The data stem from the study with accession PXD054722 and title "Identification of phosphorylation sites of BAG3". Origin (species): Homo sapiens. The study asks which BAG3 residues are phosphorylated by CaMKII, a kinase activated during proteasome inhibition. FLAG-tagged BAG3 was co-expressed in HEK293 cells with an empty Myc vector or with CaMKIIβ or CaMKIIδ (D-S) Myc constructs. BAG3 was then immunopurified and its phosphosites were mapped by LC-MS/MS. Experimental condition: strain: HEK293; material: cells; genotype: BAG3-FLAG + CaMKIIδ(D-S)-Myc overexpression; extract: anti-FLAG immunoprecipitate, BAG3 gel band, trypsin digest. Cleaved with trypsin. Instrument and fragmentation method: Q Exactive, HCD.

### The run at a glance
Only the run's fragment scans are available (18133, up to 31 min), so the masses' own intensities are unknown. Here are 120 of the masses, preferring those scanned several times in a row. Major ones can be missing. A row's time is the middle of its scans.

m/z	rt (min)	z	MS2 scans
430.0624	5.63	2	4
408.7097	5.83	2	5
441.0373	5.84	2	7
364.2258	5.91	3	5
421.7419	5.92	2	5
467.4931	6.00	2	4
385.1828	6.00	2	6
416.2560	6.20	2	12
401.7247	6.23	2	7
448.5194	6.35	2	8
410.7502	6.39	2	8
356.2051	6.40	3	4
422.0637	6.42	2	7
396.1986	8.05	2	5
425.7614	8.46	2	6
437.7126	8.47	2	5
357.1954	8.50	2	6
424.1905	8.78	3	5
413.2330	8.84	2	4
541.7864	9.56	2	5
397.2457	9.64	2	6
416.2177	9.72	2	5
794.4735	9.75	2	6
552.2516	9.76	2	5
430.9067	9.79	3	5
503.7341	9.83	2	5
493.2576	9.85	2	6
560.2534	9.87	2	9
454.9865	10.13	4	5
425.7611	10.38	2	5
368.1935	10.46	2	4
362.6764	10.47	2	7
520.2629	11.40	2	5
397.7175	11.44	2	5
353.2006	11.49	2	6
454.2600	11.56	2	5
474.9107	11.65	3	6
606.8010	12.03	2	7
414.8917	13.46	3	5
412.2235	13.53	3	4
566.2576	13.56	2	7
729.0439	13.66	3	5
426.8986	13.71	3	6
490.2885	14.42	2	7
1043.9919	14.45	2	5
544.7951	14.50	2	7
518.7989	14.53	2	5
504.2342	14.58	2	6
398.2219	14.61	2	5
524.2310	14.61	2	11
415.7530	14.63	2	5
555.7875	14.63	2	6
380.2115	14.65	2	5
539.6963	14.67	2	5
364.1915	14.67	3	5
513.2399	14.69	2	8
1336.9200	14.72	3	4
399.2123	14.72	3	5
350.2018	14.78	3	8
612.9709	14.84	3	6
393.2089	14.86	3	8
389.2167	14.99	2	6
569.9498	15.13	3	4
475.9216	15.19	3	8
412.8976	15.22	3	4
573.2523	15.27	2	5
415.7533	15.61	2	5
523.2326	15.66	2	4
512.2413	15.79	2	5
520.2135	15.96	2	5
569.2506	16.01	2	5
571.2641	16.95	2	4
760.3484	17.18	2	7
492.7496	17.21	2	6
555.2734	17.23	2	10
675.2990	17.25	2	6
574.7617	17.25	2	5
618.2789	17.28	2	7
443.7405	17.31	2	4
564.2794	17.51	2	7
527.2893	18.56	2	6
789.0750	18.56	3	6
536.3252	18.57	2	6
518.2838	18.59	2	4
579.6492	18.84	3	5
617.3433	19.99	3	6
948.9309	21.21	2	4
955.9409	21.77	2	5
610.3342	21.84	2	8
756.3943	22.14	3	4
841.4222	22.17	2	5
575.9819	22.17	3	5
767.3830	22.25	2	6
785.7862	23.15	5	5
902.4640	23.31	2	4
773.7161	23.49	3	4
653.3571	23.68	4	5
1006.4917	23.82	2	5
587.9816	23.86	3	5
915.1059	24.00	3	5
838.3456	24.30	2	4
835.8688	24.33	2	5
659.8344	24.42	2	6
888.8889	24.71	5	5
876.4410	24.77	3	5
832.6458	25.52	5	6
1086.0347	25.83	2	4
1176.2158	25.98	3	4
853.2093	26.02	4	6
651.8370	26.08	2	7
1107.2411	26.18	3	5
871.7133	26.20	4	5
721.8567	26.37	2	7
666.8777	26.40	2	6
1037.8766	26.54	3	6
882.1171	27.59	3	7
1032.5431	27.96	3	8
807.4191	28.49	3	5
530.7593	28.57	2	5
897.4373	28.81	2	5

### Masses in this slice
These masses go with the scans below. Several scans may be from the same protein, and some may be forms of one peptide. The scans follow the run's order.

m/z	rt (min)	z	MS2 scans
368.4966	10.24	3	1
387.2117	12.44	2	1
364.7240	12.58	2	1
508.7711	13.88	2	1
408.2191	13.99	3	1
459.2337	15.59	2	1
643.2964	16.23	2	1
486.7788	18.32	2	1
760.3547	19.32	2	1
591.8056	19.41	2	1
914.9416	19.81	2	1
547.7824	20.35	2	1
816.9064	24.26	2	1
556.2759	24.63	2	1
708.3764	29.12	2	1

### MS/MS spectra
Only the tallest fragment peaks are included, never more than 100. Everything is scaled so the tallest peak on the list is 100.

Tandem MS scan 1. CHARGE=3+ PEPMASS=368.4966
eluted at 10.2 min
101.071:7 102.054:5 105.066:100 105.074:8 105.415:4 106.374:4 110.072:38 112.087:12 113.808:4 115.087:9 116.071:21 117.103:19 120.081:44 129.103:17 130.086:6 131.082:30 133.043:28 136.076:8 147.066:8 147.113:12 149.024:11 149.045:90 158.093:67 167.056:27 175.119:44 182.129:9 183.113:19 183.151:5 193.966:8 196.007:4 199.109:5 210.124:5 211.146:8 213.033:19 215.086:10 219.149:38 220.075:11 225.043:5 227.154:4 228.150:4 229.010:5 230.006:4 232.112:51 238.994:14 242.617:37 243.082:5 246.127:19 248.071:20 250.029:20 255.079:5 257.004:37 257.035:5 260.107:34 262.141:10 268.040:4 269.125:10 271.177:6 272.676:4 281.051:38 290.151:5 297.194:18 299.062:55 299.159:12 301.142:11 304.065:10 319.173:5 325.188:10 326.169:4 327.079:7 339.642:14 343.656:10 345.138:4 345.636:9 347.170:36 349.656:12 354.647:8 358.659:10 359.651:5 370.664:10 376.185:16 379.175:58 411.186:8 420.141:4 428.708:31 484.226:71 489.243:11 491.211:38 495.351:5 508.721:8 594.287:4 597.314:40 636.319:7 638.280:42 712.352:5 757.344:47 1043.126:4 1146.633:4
Matched peaks: y1+ (175.119), y2+ (290.151), y3+ (347.170), y4+ (484.226), y4++ (242.617), y5+ (597.314), y5++ (299.159), y6+ (757.344), y6++ (379.175), y7++ (428.708), y8++ (508.721), b2+ (248.071), y1-NH3+ (158.093), y6-NH3++ (370.664), a2+ (220.075), int. C(cam)VC(cam) (420.141), imm(H) (110.072), imm(R-NH3) (112.087), imm(C(cam)) (133.043)
Peptide matches:
  SC(cam)VC(cam)LHGDR - 0.99
From: ATP-dependent RNA helicase DDX1 (DDX1, Q92499)

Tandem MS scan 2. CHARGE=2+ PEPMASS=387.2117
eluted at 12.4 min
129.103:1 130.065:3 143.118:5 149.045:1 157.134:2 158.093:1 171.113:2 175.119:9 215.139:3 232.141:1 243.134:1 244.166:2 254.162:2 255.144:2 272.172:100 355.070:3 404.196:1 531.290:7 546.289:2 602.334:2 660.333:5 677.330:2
Matched peaks: y1+ (175.119), y5+ (531.290), y6+ (660.333), b2+ (243.134), y1-NH3+ (158.093), a2+ (215.139)
Peptide matches:
  LEAGVER - 0.50
  LELDAGR - 0.10
The fragments do not clearly separate these candidates.

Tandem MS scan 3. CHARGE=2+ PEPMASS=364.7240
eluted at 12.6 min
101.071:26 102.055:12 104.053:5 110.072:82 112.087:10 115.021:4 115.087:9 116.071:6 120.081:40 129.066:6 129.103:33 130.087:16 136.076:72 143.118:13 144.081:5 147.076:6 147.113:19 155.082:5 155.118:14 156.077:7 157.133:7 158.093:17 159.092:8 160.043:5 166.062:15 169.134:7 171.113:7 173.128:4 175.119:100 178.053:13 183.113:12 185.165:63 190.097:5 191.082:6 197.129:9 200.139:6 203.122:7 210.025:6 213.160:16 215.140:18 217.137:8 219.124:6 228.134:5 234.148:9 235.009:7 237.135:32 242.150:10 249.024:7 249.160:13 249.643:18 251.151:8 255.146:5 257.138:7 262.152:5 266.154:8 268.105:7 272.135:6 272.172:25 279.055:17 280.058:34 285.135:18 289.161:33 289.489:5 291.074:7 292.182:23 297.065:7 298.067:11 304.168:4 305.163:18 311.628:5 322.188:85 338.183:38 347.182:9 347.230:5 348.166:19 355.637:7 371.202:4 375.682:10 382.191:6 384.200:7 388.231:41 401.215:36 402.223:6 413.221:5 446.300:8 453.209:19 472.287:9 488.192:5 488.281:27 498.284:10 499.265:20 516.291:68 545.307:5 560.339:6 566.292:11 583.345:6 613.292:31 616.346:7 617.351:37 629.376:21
Matched peaks: y1+ (175.119), y3+ (289.161), y4+ (388.231), y5+ (516.291), y6+ (629.376), b2+ (213.160), y1-NH3+ (158.093), y3-NH3+ (272.135), y4-NH3+ (371.202), y5-NH3+ (499.265), a2+ (185.165), imm(Q) (101.071), imm(R-NH3) (112.087)
Peptide matches:
  VLQVGGR - 0.98
From: eEF1A lysine and N-terminal methyltransferase (METTL13, Q8N6R0)

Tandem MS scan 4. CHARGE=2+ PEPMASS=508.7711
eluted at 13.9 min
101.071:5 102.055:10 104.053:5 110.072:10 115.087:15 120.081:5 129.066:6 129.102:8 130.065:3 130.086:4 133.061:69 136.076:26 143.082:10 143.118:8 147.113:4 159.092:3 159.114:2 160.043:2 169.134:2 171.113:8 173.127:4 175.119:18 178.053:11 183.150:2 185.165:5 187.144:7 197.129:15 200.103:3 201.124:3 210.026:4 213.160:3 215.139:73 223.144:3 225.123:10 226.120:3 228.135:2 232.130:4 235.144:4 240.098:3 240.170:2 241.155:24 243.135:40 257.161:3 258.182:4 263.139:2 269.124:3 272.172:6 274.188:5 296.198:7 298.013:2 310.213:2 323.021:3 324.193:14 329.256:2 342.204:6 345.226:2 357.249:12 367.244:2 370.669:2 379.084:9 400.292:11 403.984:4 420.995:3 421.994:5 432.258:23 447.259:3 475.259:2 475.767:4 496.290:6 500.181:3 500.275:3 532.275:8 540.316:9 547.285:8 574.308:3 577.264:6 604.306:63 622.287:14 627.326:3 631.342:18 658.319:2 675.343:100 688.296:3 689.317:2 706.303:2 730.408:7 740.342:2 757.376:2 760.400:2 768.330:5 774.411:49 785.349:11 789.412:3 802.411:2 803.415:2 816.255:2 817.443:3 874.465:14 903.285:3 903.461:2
Matched peaks: y1+ (175.119), y2+ (274.188), y3+ (345.226), y4+ (432.258), y5+ (547.285), y6+ (604.306), y7+ (675.343), y8+ (774.411), b2+ (243.135), b3+ (342.204), y2-NH3+ (257.161), y7-NH3+ (658.319), b2-H2O+ (225.123), b3-H2O+ (324.193), a1+ (102.055), a2+ (215.139), int. AG-CO (101.071), int. AG (129.066), int. VA-CO (143.118), int. VA (171.113), int. LV-CO (185.165), int. LV (213.160), int. VAG (228.135)
Peptide matches:
  ELVAGDSAVR - 0.99
From: BLOC-2 complex member HPS6 (HPS6, Q86YV9)

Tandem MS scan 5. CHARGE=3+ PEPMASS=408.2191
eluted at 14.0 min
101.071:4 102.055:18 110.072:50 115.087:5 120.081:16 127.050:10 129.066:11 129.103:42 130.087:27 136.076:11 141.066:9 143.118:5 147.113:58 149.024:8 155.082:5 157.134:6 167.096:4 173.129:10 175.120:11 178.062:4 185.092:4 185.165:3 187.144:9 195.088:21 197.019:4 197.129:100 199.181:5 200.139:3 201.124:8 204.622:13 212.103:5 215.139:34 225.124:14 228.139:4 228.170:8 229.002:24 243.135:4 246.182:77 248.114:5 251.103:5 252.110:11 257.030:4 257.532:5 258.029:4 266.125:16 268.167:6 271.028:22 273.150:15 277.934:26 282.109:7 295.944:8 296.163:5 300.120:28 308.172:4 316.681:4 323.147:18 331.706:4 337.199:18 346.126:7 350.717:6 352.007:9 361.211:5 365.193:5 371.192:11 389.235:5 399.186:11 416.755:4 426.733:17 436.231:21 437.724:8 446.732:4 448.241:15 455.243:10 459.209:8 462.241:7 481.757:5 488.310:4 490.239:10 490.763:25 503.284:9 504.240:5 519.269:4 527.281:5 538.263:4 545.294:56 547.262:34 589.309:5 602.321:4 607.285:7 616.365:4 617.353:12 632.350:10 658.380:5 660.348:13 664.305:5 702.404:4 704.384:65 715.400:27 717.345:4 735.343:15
Matched peaks: no assignments
Peptide matches: none found

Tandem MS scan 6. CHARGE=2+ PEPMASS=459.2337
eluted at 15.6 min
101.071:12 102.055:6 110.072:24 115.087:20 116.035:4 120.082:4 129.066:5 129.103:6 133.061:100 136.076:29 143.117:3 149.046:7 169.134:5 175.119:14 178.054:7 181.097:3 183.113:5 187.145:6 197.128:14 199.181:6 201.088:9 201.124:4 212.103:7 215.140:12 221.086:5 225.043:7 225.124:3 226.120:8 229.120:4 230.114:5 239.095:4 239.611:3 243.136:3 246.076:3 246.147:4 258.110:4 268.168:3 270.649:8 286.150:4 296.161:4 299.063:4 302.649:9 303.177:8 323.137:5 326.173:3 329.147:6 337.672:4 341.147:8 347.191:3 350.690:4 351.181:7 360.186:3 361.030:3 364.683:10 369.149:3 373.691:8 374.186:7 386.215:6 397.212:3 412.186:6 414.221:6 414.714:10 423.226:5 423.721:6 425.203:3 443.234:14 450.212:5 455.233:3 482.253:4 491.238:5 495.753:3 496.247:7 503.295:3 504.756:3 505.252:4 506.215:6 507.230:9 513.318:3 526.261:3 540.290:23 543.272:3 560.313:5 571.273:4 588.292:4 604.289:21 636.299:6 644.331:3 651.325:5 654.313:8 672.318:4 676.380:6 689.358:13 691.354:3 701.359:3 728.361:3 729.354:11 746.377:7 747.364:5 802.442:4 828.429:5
Matched peaks: y1+ (133.061), y2+ (246.147), y3+ (347.191), y5+ (604.289), b2+ (243.136), b5+ (571.273), b6+ (672.318), y1-NH3+ (116.035), y2-NH3+ (229.120), b2-H2O+ (225.124), b3-H2O+ (296.161), b4-H2O+ (425.203), b6-H2O+ (654.313), a1+ (102.055), a2+ (215.140), int. AEQ (329.147), imm(Q) (101.071)
Peptide matches:
  ELAEQTLN - 0.95
From: ATP-dependent RNA helicase DDX1 (DDX1, Q92499)

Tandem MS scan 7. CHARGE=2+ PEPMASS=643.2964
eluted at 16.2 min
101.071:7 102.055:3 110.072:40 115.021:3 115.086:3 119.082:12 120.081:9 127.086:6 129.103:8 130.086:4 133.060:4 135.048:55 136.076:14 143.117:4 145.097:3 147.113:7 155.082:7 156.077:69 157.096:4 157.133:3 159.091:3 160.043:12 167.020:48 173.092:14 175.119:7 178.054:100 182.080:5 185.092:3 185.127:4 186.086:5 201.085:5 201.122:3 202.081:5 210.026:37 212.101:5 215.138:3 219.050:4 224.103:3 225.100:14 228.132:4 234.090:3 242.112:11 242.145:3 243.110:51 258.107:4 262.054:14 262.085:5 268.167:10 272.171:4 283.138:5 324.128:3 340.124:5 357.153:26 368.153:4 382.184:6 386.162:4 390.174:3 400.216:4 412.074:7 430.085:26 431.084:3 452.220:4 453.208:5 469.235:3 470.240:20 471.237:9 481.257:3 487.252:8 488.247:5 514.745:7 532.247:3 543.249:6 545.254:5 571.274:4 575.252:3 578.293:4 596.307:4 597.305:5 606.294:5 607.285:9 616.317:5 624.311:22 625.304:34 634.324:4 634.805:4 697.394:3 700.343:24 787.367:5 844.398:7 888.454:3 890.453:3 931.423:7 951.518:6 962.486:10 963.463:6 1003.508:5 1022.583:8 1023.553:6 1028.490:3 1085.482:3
Matched peaks: y1+ (156.077), y2+ (243.110), y3+ (390.174), y5+ (532.247), y7+ (700.343), y8+ (787.367), y9+ (844.398), y10+ (931.423), y11+ (1028.490), y11++ (514.745), y12+ (1085.482), y12++ (543.249), b2+ (201.085), b3+ (258.107), y2-H2O+ (225.100), a2+ (173.092), int. GPS-H2O (224.103), int. GPS (242.112), imm(E) (102.055), imm(H) (110.072), imm(F) (120.081)
Peptide matches:
  AEGPSGSPAAAFSH - 0.99
From: BLOC-2 complex member HPS6 (HPS6, Q86YV9)

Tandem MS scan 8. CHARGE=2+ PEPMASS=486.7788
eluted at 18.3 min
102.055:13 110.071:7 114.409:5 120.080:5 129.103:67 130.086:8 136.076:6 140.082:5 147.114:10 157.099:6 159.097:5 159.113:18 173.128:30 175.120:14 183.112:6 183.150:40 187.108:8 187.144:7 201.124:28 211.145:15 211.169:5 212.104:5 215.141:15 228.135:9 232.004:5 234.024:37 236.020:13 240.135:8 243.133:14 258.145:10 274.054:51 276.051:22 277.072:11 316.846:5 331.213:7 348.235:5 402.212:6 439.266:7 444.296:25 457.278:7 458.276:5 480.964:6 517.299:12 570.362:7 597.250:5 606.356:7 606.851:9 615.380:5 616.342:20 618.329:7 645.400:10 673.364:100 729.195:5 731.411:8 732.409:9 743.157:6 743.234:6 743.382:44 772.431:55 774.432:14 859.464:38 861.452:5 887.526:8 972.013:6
Matched peaks: y1+ (175.120), y3+ (331.213), y4+ (444.296), y6+ (616.342), y7+ (673.364), y8+ (772.431), y9+ (859.464), b2+ (201.124), b2-H2O+ (183.112), a2+ (173.128)
Peptide matches:
  LSVGGDIGVR - 0.99
From: eEF1A lysine and N-terminal methyltransferase (METTL13, Q8N6R0)

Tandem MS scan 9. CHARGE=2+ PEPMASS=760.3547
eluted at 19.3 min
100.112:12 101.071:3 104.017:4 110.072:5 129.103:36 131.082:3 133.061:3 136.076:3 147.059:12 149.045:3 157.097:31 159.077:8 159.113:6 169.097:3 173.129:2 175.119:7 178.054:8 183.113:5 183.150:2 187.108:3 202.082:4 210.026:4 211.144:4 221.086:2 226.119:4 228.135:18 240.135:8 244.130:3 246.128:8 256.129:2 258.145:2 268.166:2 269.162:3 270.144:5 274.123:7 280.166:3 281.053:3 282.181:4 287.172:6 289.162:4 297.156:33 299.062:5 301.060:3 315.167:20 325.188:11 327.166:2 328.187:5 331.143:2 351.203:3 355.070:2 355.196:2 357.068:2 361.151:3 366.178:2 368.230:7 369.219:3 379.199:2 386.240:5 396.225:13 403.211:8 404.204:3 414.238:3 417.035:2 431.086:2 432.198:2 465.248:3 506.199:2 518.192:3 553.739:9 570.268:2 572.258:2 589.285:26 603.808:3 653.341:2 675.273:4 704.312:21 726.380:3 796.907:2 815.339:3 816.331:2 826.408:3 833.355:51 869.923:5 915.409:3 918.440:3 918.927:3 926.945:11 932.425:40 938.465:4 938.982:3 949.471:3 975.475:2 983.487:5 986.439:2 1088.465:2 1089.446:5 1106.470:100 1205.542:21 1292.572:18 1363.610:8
Matched peaks: y1+ (175.119), y2+ (289.162), y4+ (589.285), y5+ (704.312), y6+ (833.355), y7+ (932.425), y8+ (1106.470), y8++ (553.739), y9+ (1205.542), y10+ (1292.572), y11+ (1363.610), b2+ (157.097), b3+ (228.135), b4+ (315.167), b5+ (414.238), y4-NH3+ (572.258), y6-H2O+ (815.339), y6-NH3+ (816.331), y8-H2O+ (1088.465), y8-NH3+ (1089.446), b4-H2O+ (297.156), b5-H2O+ (396.225), b6-H2O+ (570.268), a2+ (129.103), a4+ (287.172), a5+ (386.240), int. AS-CO (131.082), int. AS (159.077), int. SV-CO (159.113), int. SV-H2O (169.097), int. SV (187.108), int. VAS-H2O (240.135), int. VC(pam)-CO (246.128), int. VAS (258.145), int. VC(pam) (274.123), int. C(pam)VED (518.192)
Peptide matches:
  GVASVC(pam)VEDWNNR - 0.90

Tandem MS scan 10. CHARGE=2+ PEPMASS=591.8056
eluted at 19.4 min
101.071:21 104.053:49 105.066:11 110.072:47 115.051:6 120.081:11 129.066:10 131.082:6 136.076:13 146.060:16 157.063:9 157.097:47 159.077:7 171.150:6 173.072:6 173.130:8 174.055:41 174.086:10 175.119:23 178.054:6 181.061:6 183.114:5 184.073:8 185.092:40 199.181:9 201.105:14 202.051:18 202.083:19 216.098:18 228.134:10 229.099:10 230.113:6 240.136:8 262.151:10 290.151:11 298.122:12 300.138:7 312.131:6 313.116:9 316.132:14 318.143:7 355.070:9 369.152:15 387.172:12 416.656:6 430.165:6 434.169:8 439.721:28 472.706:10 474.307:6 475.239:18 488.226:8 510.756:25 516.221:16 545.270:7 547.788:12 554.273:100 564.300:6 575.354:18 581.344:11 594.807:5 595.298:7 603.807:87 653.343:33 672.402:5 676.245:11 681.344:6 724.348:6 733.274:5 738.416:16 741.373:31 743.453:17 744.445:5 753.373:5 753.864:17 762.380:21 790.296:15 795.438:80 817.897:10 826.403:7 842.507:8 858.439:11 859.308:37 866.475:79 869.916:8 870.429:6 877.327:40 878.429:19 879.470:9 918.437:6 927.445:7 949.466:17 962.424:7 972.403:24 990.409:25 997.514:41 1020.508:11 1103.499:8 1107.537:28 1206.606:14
Matched peaks: no assignments
Peptide matches: no reliable match

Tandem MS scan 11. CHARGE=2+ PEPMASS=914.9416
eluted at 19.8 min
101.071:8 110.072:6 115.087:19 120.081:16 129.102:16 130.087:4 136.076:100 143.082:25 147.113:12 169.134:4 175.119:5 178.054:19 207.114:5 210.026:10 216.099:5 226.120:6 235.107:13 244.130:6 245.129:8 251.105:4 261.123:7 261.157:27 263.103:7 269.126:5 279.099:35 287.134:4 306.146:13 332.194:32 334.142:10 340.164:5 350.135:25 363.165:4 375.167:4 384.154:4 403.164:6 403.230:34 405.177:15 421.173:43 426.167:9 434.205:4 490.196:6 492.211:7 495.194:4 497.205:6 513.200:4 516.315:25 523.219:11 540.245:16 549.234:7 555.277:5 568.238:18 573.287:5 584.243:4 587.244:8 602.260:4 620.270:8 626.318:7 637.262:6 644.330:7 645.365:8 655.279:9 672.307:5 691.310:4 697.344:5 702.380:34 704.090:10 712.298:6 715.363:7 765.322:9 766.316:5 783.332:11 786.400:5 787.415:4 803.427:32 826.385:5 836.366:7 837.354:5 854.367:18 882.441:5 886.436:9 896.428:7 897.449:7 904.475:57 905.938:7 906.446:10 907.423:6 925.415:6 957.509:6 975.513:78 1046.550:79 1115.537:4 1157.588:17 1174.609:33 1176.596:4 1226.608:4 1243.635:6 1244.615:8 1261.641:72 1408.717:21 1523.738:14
Matched peaks: y1+ (147.113), y2+ (261.157), y3+ (332.194), y4+ (403.230), y5+ (516.315), y6+ (645.365), y7+ (702.380), y8+ (803.427), y9+ (904.475), y10+ (975.513), y11+ (1046.550), y12+ (1174.609), y13+ (1261.641), y14+ (1408.717), y15+ (1523.738), b2+ (143.082), b3+ (306.146), b4+ (421.173), b5+ (568.238), b6+ (655.279), b7+ (783.332), b8+ (854.367), b9+ (925.415), y1-H2O+ (129.102), y1-NH3+ (130.087), y2-NH3+ (244.130), y8-NH3+ (786.400), y10-H2O+ (957.509), y12-NH3+ (1157.588), y13-H2O+ (1243.635), y13-NH3+ (1244.615), b4-H2O+ (403.164), b6-H2O+ (637.262), b7-H2O+ (765.322), b8-H2O+ (836.366), a2+ (115.087), a5+ (540.245), prec-H2O++ (905.938), int. AY-CO (207.114), int. SQ (216.099), int. AY (235.107), int. YD-CO (251.105), int. DF (263.103), int. SQA-H2O (269.126), int. YD (279.099), int. SQA (287.134), int. AYD (350.135), int. FSQ (363.165), int. YDF (426.167), int. FSQA (434.205), int. AYDF (497.205), int. YDFS (513.200), imm(Q) (101.071), imm(F) (120.081), imm(Y) (136.076), prec-H2O++ M+1 (906.446)
Peptide matches:
  AAYDFSQAATTGELAANK - 0.99
From: Melanoma-associated antigen D1 (MAGED1, Q9Y5V3)

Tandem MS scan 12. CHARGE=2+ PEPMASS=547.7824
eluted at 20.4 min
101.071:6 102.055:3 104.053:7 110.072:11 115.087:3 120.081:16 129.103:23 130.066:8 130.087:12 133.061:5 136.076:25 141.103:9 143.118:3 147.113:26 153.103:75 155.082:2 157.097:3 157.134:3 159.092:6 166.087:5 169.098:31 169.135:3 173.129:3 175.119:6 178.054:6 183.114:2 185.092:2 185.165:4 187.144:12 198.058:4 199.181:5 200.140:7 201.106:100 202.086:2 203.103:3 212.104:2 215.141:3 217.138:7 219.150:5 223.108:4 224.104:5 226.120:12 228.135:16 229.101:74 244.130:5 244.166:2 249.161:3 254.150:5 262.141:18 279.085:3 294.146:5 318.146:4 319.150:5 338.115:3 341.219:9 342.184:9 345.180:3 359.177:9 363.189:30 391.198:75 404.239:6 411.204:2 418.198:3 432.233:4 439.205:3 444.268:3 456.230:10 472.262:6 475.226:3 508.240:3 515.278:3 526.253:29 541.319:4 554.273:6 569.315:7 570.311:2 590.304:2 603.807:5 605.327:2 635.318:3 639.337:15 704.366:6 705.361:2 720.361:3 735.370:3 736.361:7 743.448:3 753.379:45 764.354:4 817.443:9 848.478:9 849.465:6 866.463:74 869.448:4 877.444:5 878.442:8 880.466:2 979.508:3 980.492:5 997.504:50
Matched peaks: y1+ (147.113), y2+ (262.141), y3+ (363.189), y4+ (526.253), y5+ (639.337), y6+ (753.379), y7+ (866.463), y8+ (997.504), b2+ (229.101), b3+ (342.184), b4+ (456.230), b5+ (569.315), y1-H2O+ (129.103), y1-NH3+ (130.087), y2-H2O+ (244.130), y3-H2O+ (345.180), y4-H2O+ (508.240), y6-H2O+ (735.370), y6-NH3+ (736.361), b4-NH3+ (439.205), a2+ (201.106), a5+ (541.319), int. IN-CO (200.140), int. IN (228.135), int. INL (341.219), int. MIN (359.177), int. NLY (391.198), int. MINL (472.262), imm(M) (104.053), imm(Y) (136.076)
Peptide matches:
  PMINLYTDK - 0.99
From: TATA-binding protein-associated factor 2N (TAF15, Q92804)

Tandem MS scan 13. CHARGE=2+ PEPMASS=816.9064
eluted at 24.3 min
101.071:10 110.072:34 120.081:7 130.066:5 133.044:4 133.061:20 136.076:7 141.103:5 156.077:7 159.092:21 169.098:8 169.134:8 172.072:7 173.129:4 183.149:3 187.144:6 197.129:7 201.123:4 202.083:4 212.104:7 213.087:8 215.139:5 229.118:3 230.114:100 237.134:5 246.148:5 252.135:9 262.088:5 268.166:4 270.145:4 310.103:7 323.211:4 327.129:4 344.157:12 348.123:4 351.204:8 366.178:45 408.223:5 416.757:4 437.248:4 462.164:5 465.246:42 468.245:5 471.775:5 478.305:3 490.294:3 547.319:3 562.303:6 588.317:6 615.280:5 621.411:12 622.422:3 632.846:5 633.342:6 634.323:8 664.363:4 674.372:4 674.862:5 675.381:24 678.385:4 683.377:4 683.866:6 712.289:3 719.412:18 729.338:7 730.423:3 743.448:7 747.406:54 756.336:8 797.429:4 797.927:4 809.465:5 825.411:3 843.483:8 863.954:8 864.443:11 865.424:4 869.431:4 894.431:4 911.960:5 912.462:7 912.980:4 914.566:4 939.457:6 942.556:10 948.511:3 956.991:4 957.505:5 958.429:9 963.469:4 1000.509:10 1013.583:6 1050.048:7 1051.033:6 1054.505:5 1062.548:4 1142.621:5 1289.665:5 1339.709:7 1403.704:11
Matched peaks: y1+ (133.061), y2+ (230.114), y3+ (344.157), y9+ (958.429), b2+ (229.118), b3+ (366.178), b4+ (465.246), b5+ (562.303), b6+ (675.381), b8+ (843.483), b9++ (471.775), b10+ (1013.583), b11+ (1142.621), b12+ (1289.665), b13+ (1403.704), y2-H2O+ (212.104), y2-NH3+ (213.087), y3-NH3+ (327.129), y9-CH4SO+ (894.431), b13-CH4SO+ (1339.709), a2+ (201.123), int. PA-CO (141.103), int. PA (169.098), int. VP-CO (169.134), int. VP (197.129), int. HV (237.134), int. M(ox)N (262.088), int. PAV (268.166), int. AEM(ox) (348.123), int. AEM(ox)N (462.164), int. PAVAE (468.245), int. PIPAV (478.305), int. PAVAEM(ox) (615.280), imm(H) (110.072)
Peptide matches:
  DLHVPIPAVAEM(ox)NPN - 0.99

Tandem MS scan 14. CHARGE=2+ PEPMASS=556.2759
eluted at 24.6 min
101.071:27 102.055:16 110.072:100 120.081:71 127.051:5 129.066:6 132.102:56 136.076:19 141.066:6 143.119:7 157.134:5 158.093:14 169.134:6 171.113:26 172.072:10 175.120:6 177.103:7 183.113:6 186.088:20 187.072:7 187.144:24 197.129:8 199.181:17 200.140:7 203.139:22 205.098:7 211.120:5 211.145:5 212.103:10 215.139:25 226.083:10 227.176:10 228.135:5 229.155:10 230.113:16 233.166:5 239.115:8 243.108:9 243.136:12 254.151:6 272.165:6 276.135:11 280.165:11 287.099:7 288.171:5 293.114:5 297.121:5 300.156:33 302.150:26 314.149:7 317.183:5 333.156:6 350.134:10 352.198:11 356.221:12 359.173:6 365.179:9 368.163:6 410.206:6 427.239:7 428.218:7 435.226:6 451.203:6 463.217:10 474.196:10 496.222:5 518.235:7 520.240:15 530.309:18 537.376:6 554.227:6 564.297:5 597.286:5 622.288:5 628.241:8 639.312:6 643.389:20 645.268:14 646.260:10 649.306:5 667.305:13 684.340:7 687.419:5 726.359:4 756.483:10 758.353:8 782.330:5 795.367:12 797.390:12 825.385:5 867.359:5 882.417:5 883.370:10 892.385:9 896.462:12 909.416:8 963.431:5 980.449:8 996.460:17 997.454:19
Matched peaks: y1+ (132.102), y2+ (203.139), y3+ (317.183), b2+ (171.113), b3+ (300.156), b4+ (463.217), b5+ (520.240), b6+ (667.305), b7+ (795.367), b8+ (909.416), b9+ (980.449), y4-NH3+ (428.218), b8-NH3+ (892.385), b9-NH3+ (963.431), a2+ (143.119), a4+ (435.226), a6+ (639.312), int. QNA (314.149), int. GFQ (333.156), int. GEY (350.134), int. YGF (368.163), int. YGFQ (496.222), imm(Q) (101.071), imm(E) (102.055), imm(F) (120.081), imm(Y) (136.076)
Peptide matches:
  LGEYGFQNAL - 0.99
From: Albumin (ALB, P02769, Bos taurus), a common contaminant

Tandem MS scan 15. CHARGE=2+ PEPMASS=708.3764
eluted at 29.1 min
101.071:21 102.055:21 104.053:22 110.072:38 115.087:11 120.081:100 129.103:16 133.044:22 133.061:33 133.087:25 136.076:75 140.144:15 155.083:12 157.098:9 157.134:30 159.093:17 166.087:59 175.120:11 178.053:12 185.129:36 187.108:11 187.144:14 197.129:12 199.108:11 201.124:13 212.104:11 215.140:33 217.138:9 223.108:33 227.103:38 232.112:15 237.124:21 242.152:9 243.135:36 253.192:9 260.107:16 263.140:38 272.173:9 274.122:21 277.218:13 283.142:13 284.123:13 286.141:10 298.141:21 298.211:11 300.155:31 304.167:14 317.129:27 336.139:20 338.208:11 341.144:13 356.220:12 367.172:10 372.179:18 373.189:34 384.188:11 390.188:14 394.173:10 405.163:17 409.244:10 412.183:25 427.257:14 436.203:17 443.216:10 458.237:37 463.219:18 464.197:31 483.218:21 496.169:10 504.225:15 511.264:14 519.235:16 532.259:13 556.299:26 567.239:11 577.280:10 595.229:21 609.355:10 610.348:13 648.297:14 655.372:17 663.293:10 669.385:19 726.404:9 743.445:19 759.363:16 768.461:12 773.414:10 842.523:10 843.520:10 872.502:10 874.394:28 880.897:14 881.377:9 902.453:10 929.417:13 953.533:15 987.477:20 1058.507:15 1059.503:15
Matched peaks: y1+ (166.087), y2+ (237.124), y4+ (463.219), y7+ (648.297), b2+ (185.129), b3+ (298.211), b4+ (427.257), b5+ (556.299), b6+ (669.385), b10+ (953.533), b4-H2O+ (409.244), a2+ (157.134), int. GGP (212.104), int. AGGP (283.142), int. GPE (284.123), int. PEA (298.141), int. GGPE (341.144), int. LEE (372.179), int. ALEE (443.216), imm(E) (102.055), imm(F) (120.081)
Peptide matches:
  LALEELVAGGPEAF - 0.99
From: Protein FAM83D (FAM83D, Q9H4H8)

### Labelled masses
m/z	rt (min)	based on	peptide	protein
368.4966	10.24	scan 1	SC(cam)VC(cam)LHGDR	DDX1
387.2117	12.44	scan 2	LEAGVER (uncertain)	-
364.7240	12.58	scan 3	VLQVGGR	METTL13
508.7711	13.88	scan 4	ELVAGDSAVR	HPS6
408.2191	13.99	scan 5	not assigned	-
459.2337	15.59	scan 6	ELAEQTLN	DDX1
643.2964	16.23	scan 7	AEGPSGSPAAAFSH	HPS6
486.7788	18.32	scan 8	LSVGGDIGVR	METTL13
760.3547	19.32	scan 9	GVASVC(pam)VEDWNNR	-
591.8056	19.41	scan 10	not assigned	-
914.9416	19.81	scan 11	AAYDFSQAATTGELAANK	MAGED1
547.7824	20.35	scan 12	PMINLYTDK	TAF15
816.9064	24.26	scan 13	DLHVPIPAVAEM(ox)NPN	-
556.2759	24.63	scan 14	LGEYGFQNAL	ALB of Bos taurus, a contaminant
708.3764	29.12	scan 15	LALEELVAGGPEAF	FAM83D

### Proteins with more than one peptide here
- Scans 1 and 6: 2 peptides of ATP-dependent RNA helicase DDX1 (DDX1, Q92499). These scans cover residues 297-304 and 541-549 of its 740 residues.
- Scans 3 and 8: 2 peptides of eEF1A lysine and N-terminal methyltransferase (METTL13, Q8N6R0). These scans cover residues 149-155 and 375-384 of its 699 residues.
- Scans 4 and 7: 2 peptides of BLOC-2 complex member HPS6 (HPS6, Q86YV9). These scans cover residues 24-33 and 148-161 of its 775 residues.